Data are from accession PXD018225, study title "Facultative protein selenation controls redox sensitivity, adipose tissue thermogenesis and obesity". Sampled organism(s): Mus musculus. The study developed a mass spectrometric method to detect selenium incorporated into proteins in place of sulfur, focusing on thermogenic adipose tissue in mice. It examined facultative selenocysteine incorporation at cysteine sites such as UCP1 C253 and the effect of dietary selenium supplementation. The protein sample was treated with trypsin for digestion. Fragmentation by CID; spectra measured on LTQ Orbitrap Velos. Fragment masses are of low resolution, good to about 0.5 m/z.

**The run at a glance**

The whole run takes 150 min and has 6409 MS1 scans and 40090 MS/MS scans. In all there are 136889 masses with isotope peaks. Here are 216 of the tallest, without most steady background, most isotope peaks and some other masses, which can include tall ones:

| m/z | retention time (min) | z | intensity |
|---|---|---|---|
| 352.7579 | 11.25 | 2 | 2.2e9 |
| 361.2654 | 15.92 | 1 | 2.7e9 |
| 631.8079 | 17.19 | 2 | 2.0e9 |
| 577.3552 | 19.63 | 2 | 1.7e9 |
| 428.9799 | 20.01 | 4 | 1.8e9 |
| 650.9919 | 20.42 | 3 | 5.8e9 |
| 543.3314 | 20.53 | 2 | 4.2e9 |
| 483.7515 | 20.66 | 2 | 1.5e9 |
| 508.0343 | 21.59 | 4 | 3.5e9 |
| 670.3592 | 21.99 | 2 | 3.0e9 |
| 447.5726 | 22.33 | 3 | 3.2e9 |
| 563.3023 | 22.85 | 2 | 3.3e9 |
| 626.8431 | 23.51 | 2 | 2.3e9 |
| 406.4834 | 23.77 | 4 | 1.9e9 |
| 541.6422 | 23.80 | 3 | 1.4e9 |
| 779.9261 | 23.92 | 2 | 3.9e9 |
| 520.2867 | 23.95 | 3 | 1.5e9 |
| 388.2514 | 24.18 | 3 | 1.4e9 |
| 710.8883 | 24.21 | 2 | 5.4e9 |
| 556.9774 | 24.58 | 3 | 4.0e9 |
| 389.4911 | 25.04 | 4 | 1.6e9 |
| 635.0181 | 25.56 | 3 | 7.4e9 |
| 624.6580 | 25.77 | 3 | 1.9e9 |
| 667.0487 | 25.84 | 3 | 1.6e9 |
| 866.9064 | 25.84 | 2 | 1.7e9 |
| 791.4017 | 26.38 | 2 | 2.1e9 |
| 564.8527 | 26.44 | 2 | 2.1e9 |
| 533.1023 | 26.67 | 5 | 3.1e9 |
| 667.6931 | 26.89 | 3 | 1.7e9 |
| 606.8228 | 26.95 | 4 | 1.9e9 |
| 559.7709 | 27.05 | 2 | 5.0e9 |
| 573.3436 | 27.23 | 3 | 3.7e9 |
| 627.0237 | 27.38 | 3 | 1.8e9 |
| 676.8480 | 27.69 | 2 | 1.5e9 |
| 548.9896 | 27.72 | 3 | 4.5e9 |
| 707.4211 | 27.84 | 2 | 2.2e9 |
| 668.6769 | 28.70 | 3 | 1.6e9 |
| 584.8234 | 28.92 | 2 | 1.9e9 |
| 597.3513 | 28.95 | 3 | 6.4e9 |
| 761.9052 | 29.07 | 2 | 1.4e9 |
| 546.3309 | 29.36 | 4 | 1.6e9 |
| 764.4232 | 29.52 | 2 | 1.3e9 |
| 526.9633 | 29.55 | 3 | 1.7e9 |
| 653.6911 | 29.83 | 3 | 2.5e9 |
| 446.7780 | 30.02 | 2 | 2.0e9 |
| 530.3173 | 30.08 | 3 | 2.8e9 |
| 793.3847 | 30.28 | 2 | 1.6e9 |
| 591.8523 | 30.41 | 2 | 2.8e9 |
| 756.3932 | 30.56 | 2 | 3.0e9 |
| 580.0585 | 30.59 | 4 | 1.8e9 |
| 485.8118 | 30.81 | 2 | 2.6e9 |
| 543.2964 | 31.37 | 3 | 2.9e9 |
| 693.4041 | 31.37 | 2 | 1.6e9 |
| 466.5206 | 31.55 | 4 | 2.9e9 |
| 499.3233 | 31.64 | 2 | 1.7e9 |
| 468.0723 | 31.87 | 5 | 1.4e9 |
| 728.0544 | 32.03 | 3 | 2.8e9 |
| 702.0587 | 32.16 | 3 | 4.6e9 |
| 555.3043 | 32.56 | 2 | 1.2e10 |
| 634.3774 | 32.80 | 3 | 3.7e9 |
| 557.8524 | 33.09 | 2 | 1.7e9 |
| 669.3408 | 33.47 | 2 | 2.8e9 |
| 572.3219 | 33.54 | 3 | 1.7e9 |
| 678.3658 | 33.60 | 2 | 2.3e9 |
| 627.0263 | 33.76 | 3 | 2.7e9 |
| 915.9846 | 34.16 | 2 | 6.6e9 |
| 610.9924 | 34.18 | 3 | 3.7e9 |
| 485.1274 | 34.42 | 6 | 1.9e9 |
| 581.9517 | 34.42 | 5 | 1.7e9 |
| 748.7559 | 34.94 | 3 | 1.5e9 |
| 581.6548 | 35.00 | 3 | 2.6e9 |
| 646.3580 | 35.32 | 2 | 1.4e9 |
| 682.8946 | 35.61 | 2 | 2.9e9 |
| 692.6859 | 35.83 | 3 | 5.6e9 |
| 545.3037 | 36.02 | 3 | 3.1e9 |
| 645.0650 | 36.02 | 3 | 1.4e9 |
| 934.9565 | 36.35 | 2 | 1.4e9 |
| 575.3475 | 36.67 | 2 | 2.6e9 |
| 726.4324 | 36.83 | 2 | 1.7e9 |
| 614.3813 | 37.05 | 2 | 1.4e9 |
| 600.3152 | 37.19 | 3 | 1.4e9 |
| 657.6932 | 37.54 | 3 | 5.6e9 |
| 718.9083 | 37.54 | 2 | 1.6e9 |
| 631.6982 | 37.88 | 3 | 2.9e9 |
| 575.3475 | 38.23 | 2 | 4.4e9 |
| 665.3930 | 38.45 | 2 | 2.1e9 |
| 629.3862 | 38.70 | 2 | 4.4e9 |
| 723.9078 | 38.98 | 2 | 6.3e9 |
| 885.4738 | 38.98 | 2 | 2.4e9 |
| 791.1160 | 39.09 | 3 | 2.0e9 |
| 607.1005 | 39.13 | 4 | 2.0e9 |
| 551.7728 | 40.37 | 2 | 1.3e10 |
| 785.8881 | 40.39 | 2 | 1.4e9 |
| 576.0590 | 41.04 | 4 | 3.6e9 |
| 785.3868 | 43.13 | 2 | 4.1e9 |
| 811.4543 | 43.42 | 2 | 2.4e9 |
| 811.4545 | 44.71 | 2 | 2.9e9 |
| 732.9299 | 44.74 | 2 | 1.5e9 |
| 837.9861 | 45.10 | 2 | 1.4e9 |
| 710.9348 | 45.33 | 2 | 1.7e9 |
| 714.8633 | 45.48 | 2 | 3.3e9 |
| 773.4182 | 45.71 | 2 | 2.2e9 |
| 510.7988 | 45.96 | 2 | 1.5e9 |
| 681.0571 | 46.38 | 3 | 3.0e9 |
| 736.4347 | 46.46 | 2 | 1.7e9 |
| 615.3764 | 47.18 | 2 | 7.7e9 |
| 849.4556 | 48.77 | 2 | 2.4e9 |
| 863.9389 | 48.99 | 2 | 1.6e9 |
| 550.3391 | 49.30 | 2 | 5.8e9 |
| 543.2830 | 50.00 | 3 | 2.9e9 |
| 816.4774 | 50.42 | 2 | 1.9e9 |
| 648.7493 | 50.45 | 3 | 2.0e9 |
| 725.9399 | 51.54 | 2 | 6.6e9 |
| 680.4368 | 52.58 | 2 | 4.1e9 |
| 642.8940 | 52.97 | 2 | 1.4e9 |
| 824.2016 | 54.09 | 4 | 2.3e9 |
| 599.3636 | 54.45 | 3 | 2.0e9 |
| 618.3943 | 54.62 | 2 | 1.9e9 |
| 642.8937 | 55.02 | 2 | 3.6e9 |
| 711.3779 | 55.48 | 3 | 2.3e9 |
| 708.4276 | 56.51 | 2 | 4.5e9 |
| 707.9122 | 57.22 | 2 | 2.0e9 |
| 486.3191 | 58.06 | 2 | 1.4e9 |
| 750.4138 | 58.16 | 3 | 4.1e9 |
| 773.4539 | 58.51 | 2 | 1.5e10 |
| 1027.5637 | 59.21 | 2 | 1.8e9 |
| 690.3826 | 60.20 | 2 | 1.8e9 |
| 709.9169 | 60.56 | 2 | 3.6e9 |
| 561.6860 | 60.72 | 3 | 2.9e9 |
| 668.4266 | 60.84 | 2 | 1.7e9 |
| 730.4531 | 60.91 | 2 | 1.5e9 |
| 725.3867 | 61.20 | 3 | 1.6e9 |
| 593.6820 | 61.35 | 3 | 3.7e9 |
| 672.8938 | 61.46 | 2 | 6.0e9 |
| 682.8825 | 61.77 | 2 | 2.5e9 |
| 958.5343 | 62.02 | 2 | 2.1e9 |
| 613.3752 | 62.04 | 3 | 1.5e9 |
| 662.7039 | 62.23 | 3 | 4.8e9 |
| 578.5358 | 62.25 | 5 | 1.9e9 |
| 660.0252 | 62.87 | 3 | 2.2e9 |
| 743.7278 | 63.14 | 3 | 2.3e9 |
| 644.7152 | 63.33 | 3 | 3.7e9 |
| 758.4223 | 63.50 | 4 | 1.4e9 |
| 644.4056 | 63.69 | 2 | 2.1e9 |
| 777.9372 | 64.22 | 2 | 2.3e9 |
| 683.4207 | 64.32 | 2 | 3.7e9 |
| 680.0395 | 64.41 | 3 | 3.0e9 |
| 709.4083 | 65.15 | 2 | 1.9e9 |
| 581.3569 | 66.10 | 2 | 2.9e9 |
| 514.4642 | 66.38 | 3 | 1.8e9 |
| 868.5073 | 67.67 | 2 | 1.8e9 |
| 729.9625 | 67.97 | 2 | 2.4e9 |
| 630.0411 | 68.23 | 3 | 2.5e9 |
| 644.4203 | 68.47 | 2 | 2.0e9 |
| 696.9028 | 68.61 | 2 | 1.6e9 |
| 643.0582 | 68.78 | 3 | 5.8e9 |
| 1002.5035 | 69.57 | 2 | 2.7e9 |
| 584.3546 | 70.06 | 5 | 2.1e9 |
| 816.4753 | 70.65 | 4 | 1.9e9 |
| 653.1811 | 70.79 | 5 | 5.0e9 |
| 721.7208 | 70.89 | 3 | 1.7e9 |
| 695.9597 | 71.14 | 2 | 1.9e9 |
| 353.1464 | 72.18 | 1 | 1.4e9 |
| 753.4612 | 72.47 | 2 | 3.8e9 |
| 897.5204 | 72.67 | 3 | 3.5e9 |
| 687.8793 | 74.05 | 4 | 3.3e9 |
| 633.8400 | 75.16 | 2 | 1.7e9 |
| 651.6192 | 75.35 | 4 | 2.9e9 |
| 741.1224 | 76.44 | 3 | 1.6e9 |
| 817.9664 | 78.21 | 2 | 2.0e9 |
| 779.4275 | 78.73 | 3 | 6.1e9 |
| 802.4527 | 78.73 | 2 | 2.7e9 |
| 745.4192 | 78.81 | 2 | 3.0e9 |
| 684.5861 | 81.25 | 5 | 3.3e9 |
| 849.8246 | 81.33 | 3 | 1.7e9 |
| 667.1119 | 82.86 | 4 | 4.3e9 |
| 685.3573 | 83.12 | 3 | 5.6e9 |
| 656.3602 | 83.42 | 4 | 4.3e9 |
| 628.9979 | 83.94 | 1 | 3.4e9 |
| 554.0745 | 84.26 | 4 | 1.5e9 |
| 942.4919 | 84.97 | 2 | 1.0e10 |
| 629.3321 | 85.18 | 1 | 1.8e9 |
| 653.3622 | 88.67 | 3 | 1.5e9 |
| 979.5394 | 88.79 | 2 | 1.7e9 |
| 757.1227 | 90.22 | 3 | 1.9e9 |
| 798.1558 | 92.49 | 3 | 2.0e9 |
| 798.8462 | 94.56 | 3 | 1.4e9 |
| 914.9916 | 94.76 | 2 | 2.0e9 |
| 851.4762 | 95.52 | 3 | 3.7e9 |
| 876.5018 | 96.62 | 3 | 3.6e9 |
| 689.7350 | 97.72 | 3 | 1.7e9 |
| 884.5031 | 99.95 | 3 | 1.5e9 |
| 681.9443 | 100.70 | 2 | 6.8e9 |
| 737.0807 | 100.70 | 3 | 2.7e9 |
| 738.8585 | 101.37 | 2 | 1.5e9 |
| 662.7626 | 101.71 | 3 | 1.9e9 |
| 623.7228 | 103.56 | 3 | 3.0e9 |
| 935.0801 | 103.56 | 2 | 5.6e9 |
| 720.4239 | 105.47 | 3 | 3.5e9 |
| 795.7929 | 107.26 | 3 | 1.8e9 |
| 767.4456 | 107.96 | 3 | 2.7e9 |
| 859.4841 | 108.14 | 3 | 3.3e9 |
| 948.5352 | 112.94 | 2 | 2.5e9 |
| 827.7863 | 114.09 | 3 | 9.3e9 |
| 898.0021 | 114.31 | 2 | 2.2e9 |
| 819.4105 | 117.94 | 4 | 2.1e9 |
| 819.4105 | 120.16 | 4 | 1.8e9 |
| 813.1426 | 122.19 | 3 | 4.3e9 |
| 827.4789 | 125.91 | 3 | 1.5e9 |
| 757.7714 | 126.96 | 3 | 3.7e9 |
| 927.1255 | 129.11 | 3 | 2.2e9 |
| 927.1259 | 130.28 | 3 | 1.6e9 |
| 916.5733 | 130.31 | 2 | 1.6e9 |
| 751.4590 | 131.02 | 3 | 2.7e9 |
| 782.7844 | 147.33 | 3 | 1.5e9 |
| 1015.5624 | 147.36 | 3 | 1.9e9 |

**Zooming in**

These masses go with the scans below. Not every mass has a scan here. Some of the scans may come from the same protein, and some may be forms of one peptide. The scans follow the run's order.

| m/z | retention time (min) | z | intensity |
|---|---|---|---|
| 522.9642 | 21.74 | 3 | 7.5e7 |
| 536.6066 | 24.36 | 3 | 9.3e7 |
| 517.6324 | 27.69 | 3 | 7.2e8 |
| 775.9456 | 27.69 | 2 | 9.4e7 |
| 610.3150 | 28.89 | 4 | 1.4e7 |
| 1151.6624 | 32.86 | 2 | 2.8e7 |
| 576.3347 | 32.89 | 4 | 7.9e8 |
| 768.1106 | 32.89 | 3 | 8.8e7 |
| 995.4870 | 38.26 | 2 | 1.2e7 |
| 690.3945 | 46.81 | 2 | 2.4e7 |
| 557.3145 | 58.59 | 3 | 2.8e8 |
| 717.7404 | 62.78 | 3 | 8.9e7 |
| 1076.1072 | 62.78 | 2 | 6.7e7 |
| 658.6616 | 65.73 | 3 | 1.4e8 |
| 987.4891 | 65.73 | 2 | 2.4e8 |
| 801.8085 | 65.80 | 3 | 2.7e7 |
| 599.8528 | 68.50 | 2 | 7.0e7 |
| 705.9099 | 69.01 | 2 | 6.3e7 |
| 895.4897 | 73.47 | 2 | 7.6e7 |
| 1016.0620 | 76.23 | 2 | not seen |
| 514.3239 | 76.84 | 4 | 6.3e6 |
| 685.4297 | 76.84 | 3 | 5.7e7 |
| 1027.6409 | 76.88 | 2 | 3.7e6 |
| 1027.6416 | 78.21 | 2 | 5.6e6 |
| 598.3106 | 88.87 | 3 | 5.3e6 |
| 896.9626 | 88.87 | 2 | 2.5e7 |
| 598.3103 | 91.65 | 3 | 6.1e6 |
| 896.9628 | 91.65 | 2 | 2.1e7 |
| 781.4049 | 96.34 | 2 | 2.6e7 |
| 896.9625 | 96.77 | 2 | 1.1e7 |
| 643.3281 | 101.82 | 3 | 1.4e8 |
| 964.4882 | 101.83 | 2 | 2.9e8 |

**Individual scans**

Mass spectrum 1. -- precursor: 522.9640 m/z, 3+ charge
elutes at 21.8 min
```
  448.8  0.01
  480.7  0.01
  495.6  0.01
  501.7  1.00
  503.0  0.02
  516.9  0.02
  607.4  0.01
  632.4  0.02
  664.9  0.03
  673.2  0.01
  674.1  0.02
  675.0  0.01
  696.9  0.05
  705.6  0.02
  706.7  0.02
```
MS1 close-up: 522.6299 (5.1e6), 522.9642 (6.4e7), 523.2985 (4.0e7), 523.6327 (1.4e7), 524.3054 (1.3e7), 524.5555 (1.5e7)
Marked peaks: 696.9 b8(2+), 516.9 precursor-H2O(3+)
Peptide: [TMT6plex]-K[TMT6plex]M[Oxidation]PEFGVER (90%)
Protein: Evolutionarily conserved signaling intermediate in Toll pathway, mitochondrial (Ecsit, Q9QZH6)

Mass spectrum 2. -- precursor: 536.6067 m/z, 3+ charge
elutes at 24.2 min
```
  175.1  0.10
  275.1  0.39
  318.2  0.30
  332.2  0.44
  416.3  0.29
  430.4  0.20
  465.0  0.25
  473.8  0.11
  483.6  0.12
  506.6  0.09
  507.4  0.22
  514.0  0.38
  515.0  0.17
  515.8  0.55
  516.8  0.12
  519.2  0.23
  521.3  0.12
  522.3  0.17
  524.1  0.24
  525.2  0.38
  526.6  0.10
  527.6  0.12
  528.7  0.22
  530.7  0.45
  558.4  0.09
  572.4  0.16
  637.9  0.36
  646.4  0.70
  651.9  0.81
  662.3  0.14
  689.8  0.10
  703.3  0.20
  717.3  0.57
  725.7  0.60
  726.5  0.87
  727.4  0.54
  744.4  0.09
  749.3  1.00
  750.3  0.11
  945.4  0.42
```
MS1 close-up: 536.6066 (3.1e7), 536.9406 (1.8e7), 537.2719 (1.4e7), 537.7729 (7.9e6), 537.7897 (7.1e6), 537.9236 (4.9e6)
Marked peaks: 175.1 y1, 662.3 y4, 749.3 y5, 945.4 y7, 275.1 b2(2+), 332.2 b3(2+), 430.4 b5(2+), 651.9 b8(2+), 717.3 b9(2+), 646.4 b3-NH3, 521.3 a2 or y8-H2O(2+), 750.3 y5+i
Peptide: [TMT6plex]-YRNPVSQC[Nethylmaleimide]MR (99%)
Protein: TAR DNA-binding protein 43 (Tardbp, Q921F2)

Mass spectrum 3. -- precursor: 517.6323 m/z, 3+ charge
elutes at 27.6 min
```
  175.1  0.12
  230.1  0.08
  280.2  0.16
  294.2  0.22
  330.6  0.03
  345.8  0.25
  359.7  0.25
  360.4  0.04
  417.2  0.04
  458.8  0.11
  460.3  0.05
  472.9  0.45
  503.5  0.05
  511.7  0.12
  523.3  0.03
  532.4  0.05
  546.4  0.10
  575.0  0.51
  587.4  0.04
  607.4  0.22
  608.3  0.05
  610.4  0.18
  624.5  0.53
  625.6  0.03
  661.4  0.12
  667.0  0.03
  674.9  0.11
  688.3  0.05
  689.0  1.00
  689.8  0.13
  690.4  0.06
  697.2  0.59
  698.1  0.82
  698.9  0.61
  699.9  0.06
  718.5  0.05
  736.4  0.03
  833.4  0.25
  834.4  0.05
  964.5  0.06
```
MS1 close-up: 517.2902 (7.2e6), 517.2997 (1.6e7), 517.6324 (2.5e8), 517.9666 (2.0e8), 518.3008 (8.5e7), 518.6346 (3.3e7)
Marked peaks: 175.1 y1, 460.3 y4, 607.4 y5, 736.4 y6, 833.4 y7, 417.2 y7(2+), 964.5 y8, 587.4 b1, 294.2 b1(2+), 718.5 b2, 472.9 b4(2+), 546.4 b5(2+), 575.0 b6(2+), 624.5 b7(2+), 689.0 b8(2+), 690.4 a2, 359.7 b2(2+) or y6-H2O(2+), 511.7 precursor-H2O(3+), 608.3 y5+i, 834.4 y7+i
Peptide: [TMT6plex]-K[TMT6plex]MPEFGVER (99%)
Protein: Evolutionarily conserved signaling intermediate in Toll pathway, mitochondrial (Ecsit, Q9QZH6)

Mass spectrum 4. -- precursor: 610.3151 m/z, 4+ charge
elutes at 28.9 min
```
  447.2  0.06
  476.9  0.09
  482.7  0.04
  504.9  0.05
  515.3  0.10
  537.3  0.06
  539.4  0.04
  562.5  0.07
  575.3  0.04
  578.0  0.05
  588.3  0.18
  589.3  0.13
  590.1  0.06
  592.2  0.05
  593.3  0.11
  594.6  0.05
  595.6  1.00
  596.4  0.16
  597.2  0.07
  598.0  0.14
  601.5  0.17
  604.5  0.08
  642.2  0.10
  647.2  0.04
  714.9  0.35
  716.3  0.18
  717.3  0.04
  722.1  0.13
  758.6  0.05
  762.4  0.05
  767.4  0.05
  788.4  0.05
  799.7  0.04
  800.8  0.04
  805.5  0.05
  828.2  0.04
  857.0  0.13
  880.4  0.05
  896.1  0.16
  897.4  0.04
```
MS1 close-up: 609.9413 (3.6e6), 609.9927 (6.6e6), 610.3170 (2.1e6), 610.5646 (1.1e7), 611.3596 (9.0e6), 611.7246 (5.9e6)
Marked peaks: 598.0 y7(2+), 714.9 y9(2+), 857.0 y13(2+), 642.2 y15(3+), 515.3 b3, 897.4 b8, 716.3 b12(2+), 880.4 b8-NH3
Peptide: [TMT6plex]-NGNPNGGGLPHWPEYDQK[TMT6plex] (90%)
Protein: Carboxylesterase 1D (Ces1d, Q8VCT4)

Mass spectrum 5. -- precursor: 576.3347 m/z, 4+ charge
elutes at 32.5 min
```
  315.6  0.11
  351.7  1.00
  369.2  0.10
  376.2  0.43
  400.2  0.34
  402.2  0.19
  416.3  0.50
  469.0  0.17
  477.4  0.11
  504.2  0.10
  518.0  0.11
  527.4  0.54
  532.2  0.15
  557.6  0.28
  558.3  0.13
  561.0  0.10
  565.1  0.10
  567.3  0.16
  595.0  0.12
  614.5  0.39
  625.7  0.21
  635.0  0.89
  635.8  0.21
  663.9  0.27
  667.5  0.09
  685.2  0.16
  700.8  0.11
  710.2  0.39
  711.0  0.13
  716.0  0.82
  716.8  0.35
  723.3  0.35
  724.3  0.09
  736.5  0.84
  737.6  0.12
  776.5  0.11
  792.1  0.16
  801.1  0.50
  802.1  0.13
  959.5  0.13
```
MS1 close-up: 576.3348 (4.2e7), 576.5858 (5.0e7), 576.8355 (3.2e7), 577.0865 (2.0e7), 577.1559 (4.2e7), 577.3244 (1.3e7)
Marked peaks: 400.2 y3, 723.3 y6, 595.0 y10(2+), 736.5 y12(2+), 801.1 y13(2+), 351.7 b2(2+), 416.3 b3(2+), 614.5 b6(2+), 663.9 b7(2+), 527.4 b9(3+), 667.5 b13(3+), 710.2 b14(3+), 792.1 y13-H2O(2+), 724.3 y6+i
Peptide: [TMT6plex]-K[TMT6plex]DEPWLVPRPPEPQR (99%)
Protein: Evolutionarily conserved signaling intermediate in Toll pathway, mitochondrial (Ecsit, Q9QZH6)

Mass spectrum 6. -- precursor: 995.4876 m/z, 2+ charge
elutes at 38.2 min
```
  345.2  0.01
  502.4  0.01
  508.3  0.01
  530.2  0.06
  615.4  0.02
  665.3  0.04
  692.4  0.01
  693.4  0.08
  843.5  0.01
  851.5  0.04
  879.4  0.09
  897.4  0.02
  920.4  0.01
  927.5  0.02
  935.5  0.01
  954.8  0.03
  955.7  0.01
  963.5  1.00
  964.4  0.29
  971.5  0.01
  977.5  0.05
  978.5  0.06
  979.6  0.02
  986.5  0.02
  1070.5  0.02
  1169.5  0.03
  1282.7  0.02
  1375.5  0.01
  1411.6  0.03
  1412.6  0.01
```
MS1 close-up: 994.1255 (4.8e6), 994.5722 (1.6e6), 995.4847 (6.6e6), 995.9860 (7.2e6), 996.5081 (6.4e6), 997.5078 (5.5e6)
Marked peaks: 615.4 b3, 1070.5 b7, 1169.5 b8, 1282.7 b9, 1411.6 b10, 1412.6 b10+i
Peptide: [TMT6plex]-QQEC[Nethylmaleimide]GVAVLEQM[Oxidation]ER (90%)
Protein: Evolutionarily conserved signaling intermediate in Toll pathway, mitochondrial (Ecsit, Q9QZH6)

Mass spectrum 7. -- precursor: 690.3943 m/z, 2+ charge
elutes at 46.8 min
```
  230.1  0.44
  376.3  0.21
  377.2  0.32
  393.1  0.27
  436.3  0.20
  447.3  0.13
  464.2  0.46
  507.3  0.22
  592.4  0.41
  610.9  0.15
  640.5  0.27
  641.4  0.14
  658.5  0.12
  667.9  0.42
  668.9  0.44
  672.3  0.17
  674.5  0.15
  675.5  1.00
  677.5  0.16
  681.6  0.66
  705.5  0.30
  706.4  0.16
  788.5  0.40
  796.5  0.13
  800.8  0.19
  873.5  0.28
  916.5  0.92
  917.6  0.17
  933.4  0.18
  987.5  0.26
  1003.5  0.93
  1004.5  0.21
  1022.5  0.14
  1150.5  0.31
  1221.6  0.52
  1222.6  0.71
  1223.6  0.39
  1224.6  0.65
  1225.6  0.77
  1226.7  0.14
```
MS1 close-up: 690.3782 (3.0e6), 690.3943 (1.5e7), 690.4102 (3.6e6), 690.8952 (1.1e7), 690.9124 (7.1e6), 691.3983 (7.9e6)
Marked peaks: 376.3 y1, 447.3 y2, 675.5 y3, 788.5 y4, 916.5 y5, 1003.5 y6, 377.2 b1, 464.2 b2, 592.4 b3, 705.5 b4, 933.4 b5, 658.5 y3-NH3, 987.5 b6-NH3, 436.3 a2, 677.5 a4, 681.6 precursor-H2O(2+), 706.4 b4+i, 917.6 y5+i
Peptide: [TMT6plex]-FSQIC[Nethylmaleimide]AK[TMT6plex] (99%)
Protein: ATP synthase F(1) complex subunit epsilon, mitochondrial (Atp5f1e, P56382)

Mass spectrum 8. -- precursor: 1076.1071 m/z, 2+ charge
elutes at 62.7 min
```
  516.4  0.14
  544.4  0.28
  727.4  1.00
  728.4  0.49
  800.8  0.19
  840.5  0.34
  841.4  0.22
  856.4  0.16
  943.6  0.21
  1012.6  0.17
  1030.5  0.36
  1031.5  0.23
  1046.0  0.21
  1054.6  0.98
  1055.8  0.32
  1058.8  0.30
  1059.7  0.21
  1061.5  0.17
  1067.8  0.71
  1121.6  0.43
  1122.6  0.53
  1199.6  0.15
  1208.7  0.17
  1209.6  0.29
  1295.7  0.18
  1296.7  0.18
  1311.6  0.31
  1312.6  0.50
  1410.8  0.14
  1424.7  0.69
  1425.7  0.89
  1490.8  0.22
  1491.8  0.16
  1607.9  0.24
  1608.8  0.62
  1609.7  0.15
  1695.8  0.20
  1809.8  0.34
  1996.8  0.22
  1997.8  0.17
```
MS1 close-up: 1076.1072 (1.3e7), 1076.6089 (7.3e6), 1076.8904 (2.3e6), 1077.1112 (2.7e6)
Marked peaks: 727.4 y7, 840.5 y8, 1121.6 y11, 1208.7 y12, 1295.7 y13, 1607.9 y16, 544.4 b3, 856.4 b6, 943.6 b7, 1030.5 b8, 1311.6 b11, 1424.7 b12, 1608.8 b14, 1012.6 b8-H2O, 516.4 a3, 728.4 y7+i, 841.4 y8+i, 1031.5 b8+i, 1296.7 y13+i, 1609.7 b14+i
Peptide: [TMT6plex]-LNSPTNSSPALLPSAVTPR (90%)
Protein: Regulator of cell cycle RGCC (Rgcc, Q9DBX1)

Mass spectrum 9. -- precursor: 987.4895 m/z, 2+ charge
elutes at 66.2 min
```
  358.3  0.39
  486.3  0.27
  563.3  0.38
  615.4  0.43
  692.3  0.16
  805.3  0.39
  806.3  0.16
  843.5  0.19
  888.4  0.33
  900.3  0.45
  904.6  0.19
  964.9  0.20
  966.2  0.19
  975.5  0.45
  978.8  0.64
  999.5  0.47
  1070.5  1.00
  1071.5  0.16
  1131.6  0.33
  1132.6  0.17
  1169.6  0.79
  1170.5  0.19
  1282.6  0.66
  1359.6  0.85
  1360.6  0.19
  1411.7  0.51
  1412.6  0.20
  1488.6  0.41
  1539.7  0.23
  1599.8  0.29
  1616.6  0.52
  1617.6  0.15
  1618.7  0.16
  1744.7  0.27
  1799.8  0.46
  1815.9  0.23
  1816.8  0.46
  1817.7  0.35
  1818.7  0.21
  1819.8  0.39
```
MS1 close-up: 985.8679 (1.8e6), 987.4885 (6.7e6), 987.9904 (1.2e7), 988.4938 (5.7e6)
Against scan 6, this peptide measures about 16.00 Da lighter. Recurring here: scan 6's b3, b7, b8, b9 and b10.
Marked peaks: 563.3 y4, 692.3 y5, 805.3 y6, 904.6 y7, 975.5 y8, 1131.6 y10, 1359.6 y11, 1488.6 y12, 1616.6 y13, 358.3 b1, 486.3 b2, 615.4 b3, 843.5 b4, 900.3 b5, 999.5 b6, 1070.5 b7, 1169.6 b8, 1282.6 b9, 1411.7 b10, 1539.7 b11, 1799.8 b13, 1599.8 y13-NH3, 978.8 precursor-H2O(2+), 806.3 y6+i, 1071.5 b7+i, 1132.6 y10+i, 1170.5 b8+i, 1360.6 y11+i, 1412.6 b10+i, 1617.6 y13+i
Peptide: [TMT6plex]-QQEC[Nethylmaleimide]GVAVLEQMER (99%)
Protein: Evolutionarily conserved signaling intermediate in Toll pathway, mitochondrial (Ecsit, Q9QZH6)

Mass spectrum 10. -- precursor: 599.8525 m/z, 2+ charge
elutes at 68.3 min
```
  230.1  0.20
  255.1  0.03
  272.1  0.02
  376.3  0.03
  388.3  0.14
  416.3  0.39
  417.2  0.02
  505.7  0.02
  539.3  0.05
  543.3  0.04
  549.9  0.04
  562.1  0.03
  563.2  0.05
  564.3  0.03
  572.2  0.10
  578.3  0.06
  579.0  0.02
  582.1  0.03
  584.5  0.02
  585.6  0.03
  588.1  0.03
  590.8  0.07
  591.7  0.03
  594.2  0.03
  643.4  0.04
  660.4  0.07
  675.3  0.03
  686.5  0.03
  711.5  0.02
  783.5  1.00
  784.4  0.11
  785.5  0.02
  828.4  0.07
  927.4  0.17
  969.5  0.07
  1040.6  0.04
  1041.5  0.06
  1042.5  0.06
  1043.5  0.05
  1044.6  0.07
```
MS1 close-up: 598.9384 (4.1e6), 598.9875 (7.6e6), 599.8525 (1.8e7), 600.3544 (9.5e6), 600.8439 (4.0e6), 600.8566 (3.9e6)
Marked peaks: 272.1 y2, 539.3 y5, 686.5 y6, 783.5 y7, 416.3 b1, 660.4 b3, 828.4 b5, 927.4 b6, 255.1 y2-NH3, 643.4 b3-NH3, 388.3 a1, 590.8 precursor-H2O(2+), 417.2 b1+i, 784.4 y7+i
Peptide: [TMT6plex]-WPFPAVPR (99%)
Protein: Tafazzin (Tafazzin, Q91WF0)

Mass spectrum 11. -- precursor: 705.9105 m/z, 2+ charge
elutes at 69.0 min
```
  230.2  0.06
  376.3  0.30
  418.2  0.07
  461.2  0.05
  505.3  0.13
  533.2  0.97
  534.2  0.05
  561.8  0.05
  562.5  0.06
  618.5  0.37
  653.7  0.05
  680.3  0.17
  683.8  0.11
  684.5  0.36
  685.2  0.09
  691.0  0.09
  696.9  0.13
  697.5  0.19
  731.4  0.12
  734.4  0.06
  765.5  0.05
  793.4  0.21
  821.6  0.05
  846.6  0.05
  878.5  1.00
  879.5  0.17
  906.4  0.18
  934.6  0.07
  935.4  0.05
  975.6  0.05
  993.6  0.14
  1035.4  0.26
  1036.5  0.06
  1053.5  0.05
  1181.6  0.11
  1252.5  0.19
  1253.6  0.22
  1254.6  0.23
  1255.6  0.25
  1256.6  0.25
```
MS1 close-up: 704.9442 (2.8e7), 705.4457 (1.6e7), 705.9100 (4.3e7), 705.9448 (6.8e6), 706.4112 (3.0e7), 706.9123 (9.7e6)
Marked peaks: 376.3 y1, 618.5 y3, 731.4 y4, 878.5 y5, 993.6 y6, 418.2 b2, 533.2 b3, 680.3 b4, 793.4 b5, 906.4 b6, 1035.4 b7, 975.6 y6-H2O, 765.5 a5, 505.3 y2 or a3, 696.9 precursor-H2O(2+), 534.2 b3+i, 879.5 y5+i, 1036.5 b7+i
Peptide: [TMT6plex]-GMDFILEK[TMT6plex] (99%)
Protein: Tafazzin (Tafazzin, Q91WF0)

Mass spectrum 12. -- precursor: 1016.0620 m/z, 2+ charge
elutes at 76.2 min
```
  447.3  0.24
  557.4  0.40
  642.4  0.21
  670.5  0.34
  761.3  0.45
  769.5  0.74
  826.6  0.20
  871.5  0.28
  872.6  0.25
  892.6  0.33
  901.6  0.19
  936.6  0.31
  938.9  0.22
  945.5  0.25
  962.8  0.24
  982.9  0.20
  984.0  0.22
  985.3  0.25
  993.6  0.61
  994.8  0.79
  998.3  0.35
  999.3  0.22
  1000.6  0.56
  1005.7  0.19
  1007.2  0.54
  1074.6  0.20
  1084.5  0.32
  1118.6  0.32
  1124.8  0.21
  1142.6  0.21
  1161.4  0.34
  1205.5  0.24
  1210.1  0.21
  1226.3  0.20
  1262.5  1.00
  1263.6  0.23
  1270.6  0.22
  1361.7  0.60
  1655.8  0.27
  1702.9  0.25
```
Marked peaks: 447.3 y2, 761.3 y6, 1118.6 y9, 1205.5 y10, 1262.5 y11, 1361.7 y12, 1702.9 y14, 557.4 b2, 670.5 b3, 769.5 b4, 826.6 b5, 1084.5 b8, 1270.6 b9, 1655.8 b14, 642.4 a3, 1007.2 precursor-H2O(2+), 1263.6 y11+i
Peptide: [TMT6plex]-VC[Nethylmaleimide]IVGSGNWGSAVAK[TMT6plex] (99%)
Protein: Glycerol-3-phosphate dehydrogenase 1-like protein (Gpd1l, Q3ULJ0)

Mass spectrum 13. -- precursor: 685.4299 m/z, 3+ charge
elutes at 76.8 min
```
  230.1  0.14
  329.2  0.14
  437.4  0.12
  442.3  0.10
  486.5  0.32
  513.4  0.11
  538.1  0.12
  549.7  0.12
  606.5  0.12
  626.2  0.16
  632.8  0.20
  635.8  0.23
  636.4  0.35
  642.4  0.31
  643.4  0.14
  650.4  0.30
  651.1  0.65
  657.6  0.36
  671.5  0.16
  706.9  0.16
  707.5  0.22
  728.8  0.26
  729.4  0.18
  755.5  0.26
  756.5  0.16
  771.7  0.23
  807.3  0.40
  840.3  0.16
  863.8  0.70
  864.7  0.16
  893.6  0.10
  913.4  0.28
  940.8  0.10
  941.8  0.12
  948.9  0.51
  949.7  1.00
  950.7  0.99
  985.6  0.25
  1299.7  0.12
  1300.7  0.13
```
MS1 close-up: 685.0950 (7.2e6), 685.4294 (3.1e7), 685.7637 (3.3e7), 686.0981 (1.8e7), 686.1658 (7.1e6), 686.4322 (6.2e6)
Marked peaks: 538.1 y4(2+), 1299.7 y6, 650.4 y6(2+), 706.9 y7(2+), 771.7 y8(2+), 807.3 y9(2+), 863.8 y10(2+), 329.2 b1, 442.3 b2, 513.4 b3, 642.4 b4, 755.5 b5, 840.3 b10(2+), 643.4 b4+i, 756.5 b5+i
Peptide: [TMT6plex]-VLAELPQC[Nethylmaleimide]LK[TMT6plex]K[TMT6plex] (99%)
Protein: Ras-related protein Rab-34 (Rab34, Q64008)

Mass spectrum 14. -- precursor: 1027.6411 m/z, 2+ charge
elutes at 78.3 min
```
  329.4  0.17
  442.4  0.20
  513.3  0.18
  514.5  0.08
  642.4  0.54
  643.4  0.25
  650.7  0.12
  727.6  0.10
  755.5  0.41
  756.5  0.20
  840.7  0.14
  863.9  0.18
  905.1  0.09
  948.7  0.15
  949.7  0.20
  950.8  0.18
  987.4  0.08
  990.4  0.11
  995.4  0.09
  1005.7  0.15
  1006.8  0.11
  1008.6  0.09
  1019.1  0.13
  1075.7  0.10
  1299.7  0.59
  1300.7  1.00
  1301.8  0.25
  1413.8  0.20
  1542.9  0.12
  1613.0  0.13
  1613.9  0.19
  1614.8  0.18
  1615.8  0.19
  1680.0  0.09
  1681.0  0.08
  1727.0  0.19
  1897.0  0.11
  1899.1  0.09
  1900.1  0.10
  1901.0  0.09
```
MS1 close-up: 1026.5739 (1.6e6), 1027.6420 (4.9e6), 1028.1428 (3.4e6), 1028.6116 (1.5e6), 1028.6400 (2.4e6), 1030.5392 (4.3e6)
The same neutral mass as scan 13, in a different charge state, but 2 min later. Shared peaks include scan 13's b1, b2, b3, b4, b5, y6, y6(2+) and y10(2+).
Marked peaks: 1299.7 y6, 650.7 y6(2+), 1613.0 y9, 863.9 y10(2+), 329.4 b1, 442.4 b2, 513.3 b3, 642.4 b4, 755.5 b5, 514.5 b3+i, 643.4 b4+i, 756.5 b5+i
Peptide: [TMT6plex]-VLAELPQC[Nethylmaleimide]LK[TMT6plex]K[TMT6plex] (99%)
Protein: Ras-related protein Rab-34 (Rab34, Q64008)

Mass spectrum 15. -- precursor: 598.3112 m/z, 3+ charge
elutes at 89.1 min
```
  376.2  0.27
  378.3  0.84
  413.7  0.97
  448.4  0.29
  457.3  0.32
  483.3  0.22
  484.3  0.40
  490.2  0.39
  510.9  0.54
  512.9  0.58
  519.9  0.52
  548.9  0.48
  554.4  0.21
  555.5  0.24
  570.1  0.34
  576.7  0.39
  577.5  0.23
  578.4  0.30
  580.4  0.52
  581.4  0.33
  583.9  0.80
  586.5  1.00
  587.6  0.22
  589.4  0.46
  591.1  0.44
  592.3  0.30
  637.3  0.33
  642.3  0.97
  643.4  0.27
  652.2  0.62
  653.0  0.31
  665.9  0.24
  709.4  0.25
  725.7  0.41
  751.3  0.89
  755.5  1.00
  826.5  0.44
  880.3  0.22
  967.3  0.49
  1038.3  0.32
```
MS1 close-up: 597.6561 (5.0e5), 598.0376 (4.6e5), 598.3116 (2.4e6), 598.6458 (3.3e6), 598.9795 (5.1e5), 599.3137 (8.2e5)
Marked peaks: 490.2 y3, 637.3 y4, 751.3 y5, 376.2 y5(2+), 880.3 y6, 967.3 y7, 484.3 y7(2+), 1038.3 y8, 519.9 y8(2+), 576.7 y9(2+), 642.3 b4, 755.5 b5, 826.5 b6, 413.7 b6(2+), 457.3 b7(2+), 652.2 b10(2+), 448.4 b7-H2O(2+), 643.4 b4+i
Peptide: [TMT6plex]-GLELIASENFC[Nethylmaleimide]SR (99%)
Protein: Serine hydroxymethyltransferase, mitochondrial (Shmt2, Q9CZN7)

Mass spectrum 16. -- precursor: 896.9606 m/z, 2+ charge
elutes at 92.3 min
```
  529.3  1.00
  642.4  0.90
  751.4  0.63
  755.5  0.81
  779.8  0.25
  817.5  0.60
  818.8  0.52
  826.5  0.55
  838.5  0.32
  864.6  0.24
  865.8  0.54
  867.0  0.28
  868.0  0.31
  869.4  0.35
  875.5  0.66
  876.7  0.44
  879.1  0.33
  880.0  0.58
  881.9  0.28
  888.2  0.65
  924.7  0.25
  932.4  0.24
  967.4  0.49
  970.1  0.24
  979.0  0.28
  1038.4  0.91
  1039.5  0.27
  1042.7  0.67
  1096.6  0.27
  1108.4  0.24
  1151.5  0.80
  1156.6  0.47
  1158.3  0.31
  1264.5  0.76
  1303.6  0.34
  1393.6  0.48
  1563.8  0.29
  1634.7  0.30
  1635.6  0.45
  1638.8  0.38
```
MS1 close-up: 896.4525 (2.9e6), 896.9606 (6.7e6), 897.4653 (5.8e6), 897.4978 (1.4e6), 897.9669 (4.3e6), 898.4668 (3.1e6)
The same neutral mass as scan 15, in a different charge state, but 3 min later. Shared peaks include scan 15's b4, b5, b6, y5, y7 and y8.
Marked peaks: 751.4 y5, 967.4 y7, 1038.4 y8, 1151.5 y9, 1264.5 y10, 1393.6 y11, 529.3 b3, 642.4 b4, 755.5 b5, 826.5 b6, 1042.7 b8, 1156.6 b9, 1303.6 b10, 888.2 precursor-H2O(2+), 1039.5 y8+i
Peptide: [TMT6plex]-GLELIASENFC[Nethylmaleimide]SR (99%)
Protein: Serine hydroxymethyltransferase, mitochondrial (Shmt2, Q9CZN7)

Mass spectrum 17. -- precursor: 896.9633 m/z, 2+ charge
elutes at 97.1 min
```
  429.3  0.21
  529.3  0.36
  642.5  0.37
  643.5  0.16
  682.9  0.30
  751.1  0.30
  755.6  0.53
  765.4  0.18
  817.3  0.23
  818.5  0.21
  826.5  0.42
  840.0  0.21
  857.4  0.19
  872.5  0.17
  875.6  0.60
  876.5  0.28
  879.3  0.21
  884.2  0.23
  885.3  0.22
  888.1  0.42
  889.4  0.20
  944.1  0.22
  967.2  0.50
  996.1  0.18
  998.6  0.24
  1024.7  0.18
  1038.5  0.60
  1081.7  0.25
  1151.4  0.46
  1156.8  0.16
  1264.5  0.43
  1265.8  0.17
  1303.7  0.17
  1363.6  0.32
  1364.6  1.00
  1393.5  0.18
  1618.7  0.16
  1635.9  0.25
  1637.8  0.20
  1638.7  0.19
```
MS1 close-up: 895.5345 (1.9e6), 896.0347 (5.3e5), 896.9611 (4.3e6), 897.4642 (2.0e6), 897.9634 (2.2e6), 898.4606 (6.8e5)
The same neutral mass as scan 15, at another charge, but 8 min later. Shared peaks include that scan's b4, b5, b6, y5, y7 and y8.
Marked peaks: 751.1 y5, 967.2 y7, 1038.5 y8, 1151.4 y9, 1264.5 y10, 1393.5 y11, 529.3 b3, 642.5 b4, 755.6 b5, 826.5 b6, 1156.8 b9, 1303.7 b10, 1618.7 b12, 1024.7 b8-H2O, 888.1 precursor-H2O(2+), 643.5 b4+i
Peptide: [TMT6plex]-GLELIASENFC[Nethylmaleimide]SR (99%)
Protein: Serine hydroxymethyltransferase, mitochondrial (Shmt2, Q9CZN7)

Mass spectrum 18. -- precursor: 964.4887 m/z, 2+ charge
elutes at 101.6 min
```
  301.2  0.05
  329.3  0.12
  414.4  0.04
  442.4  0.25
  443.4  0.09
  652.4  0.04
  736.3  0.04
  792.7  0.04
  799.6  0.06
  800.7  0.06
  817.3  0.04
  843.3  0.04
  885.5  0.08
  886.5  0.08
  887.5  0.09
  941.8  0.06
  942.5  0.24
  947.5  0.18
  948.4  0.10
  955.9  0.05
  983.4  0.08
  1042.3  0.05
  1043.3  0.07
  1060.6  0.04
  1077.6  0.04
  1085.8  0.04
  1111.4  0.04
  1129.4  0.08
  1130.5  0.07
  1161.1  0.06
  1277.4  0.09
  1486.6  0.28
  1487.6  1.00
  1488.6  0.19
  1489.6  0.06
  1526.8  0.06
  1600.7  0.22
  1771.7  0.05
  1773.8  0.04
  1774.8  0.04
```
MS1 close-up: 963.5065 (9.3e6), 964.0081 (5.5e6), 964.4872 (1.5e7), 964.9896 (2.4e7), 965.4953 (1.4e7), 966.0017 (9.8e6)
Marked peaks: 817.3 y5, 1042.3 y7, 1129.4 y8, 1486.6 y11, 329.3 b1, 442.4 b2, 652.4 b4, 799.6 b5, 886.5 b6, 983.4 b7, 1111.4 y8-H2O, 301.2 a1, 414.4 a2, 443.4 b2+i
Peptide: [TMT6plex]-VIPLFSPQC[Nethylmaleimide]GEC[Nethylmaleimide]R (99%)
Protein: Alcohol dehydrogenase 1 (Adh1, P00329)

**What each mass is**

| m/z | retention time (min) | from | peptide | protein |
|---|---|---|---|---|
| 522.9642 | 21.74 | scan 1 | [TMT6plex]-K[TMT6plex]M[Oxidation]PEFGVER | Ecsit |
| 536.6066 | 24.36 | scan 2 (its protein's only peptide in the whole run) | [TMT6plex]-YRNPVSQC[Nethylmaleimide]MR | Tardbp (rests on one peptide) |
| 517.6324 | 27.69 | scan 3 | [TMT6plex]-K[TMT6plex]MPEFGVER | Ecsit |
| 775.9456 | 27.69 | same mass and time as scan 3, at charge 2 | [TMT6plex]-K[TMT6plex]MPEFGVER | Ecsit |
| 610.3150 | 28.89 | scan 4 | [TMT6plex]-NGNPNGGGLPHWPEYDQK[TMT6plex] | Ces1d |
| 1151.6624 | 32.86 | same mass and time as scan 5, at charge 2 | [TMT6plex]-K[TMT6plex]DEPWLVPRPPEPQR | Ecsit |
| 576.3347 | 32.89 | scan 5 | [TMT6plex]-K[TMT6plex]DEPWLVPRPPEPQR | Ecsit |
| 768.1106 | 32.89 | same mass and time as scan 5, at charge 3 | [TMT6plex]-K[TMT6plex]DEPWLVPRPPEPQR | Ecsit |
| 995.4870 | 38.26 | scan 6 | [TMT6plex]-QQEC[Nethylmaleimide]GVAVLEQM[Oxidation]ER | Ecsit |
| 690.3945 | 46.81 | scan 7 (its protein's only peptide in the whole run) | [TMT6plex]-FSQIC[Nethylmaleimide]AK[TMT6plex] | Atp5f1e (rests on one peptide) |
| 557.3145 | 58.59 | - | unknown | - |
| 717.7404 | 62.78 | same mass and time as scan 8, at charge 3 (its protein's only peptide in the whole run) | [TMT6plex]-LNSPTNSSPALLPSAVTPR | Rgcc (rests on one peptide) |
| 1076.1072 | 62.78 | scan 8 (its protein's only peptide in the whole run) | [TMT6plex]-LNSPTNSSPALLPSAVTPR | Rgcc (rests on one peptide) |
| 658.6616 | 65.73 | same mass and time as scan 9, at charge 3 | [TMT6plex]-QQEC[Nethylmaleimide]GVAVLEQMER | Ecsit |
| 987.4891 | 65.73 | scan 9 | [TMT6plex]-QQEC[Nethylmaleimide]GVAVLEQMER | Ecsit |
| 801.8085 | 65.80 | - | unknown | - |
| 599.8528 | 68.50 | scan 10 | [TMT6plex]-WPFPAVPR | Tafazzin |
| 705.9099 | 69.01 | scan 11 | [TMT6plex]-GMDFILEK[TMT6plex] | Tafazzin |
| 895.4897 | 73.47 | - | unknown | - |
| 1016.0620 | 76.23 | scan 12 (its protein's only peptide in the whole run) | [TMT6plex]-VC[Nethylmaleimide]IVGSGNWGSAVAK[TMT6plex] | Gpd1l (rests on one peptide) |
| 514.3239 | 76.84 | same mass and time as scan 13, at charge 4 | [TMT6plex]-VLAELPQC[Nethylmaleimide]LK[TMT6plex]K[TMT6plex] | Rab34 |
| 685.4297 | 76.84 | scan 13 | [TMT6plex]-VLAELPQC[Nethylmaleimide]LK[TMT6plex]K[TMT6plex] | Rab34 |
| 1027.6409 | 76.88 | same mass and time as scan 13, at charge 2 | [TMT6plex]-VLAELPQC[Nethylmaleimide]LK[TMT6plex]K[TMT6plex] | Rab34 |
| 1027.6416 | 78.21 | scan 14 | [TMT6plex]-VLAELPQC[Nethylmaleimide]LK[TMT6plex]K[TMT6plex] | Rab34 |
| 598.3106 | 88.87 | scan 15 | [TMT6plex]-GLELIASENFC[Nethylmaleimide]SR | Shmt2 |
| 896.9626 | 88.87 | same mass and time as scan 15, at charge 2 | [TMT6plex]-GLELIASENFC[Nethylmaleimide]SR | Shmt2 |
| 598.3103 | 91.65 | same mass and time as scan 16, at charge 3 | [TMT6plex]-GLELIASENFC[Nethylmaleimide]SR | Shmt2 |
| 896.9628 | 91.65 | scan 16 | [TMT6plex]-GLELIASENFC[Nethylmaleimide]SR | Shmt2 |
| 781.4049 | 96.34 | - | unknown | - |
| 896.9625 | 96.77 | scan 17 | [TMT6plex]-GLELIASENFC[Nethylmaleimide]SR | Shmt2 |
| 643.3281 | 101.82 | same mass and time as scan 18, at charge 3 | [TMT6plex]-VIPLFSPQC[Nethylmaleimide]GEC[Nethylmaleimide]R | Adh1 |
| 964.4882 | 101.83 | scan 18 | [TMT6plex]-VIPLFSPQC[Nethylmaleimide]GEC[Nethylmaleimide]R | Adh1 |

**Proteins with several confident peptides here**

- Scans 1, 3, 5, 6 and 9: 3 peptides of Evolutionarily conserved signaling intermediate in Toll pathway, mitochondrial (Ecsit, Q9QZH6). These scans cover residues 49-63, 116-124 and 157-170 of its 435 residues.
- Scans 10 and 11: 2 peptides of Tafazzin (Tafazzin, Q91WF0). These scans cover residues 7-14 and 131-138 of its 262 residues.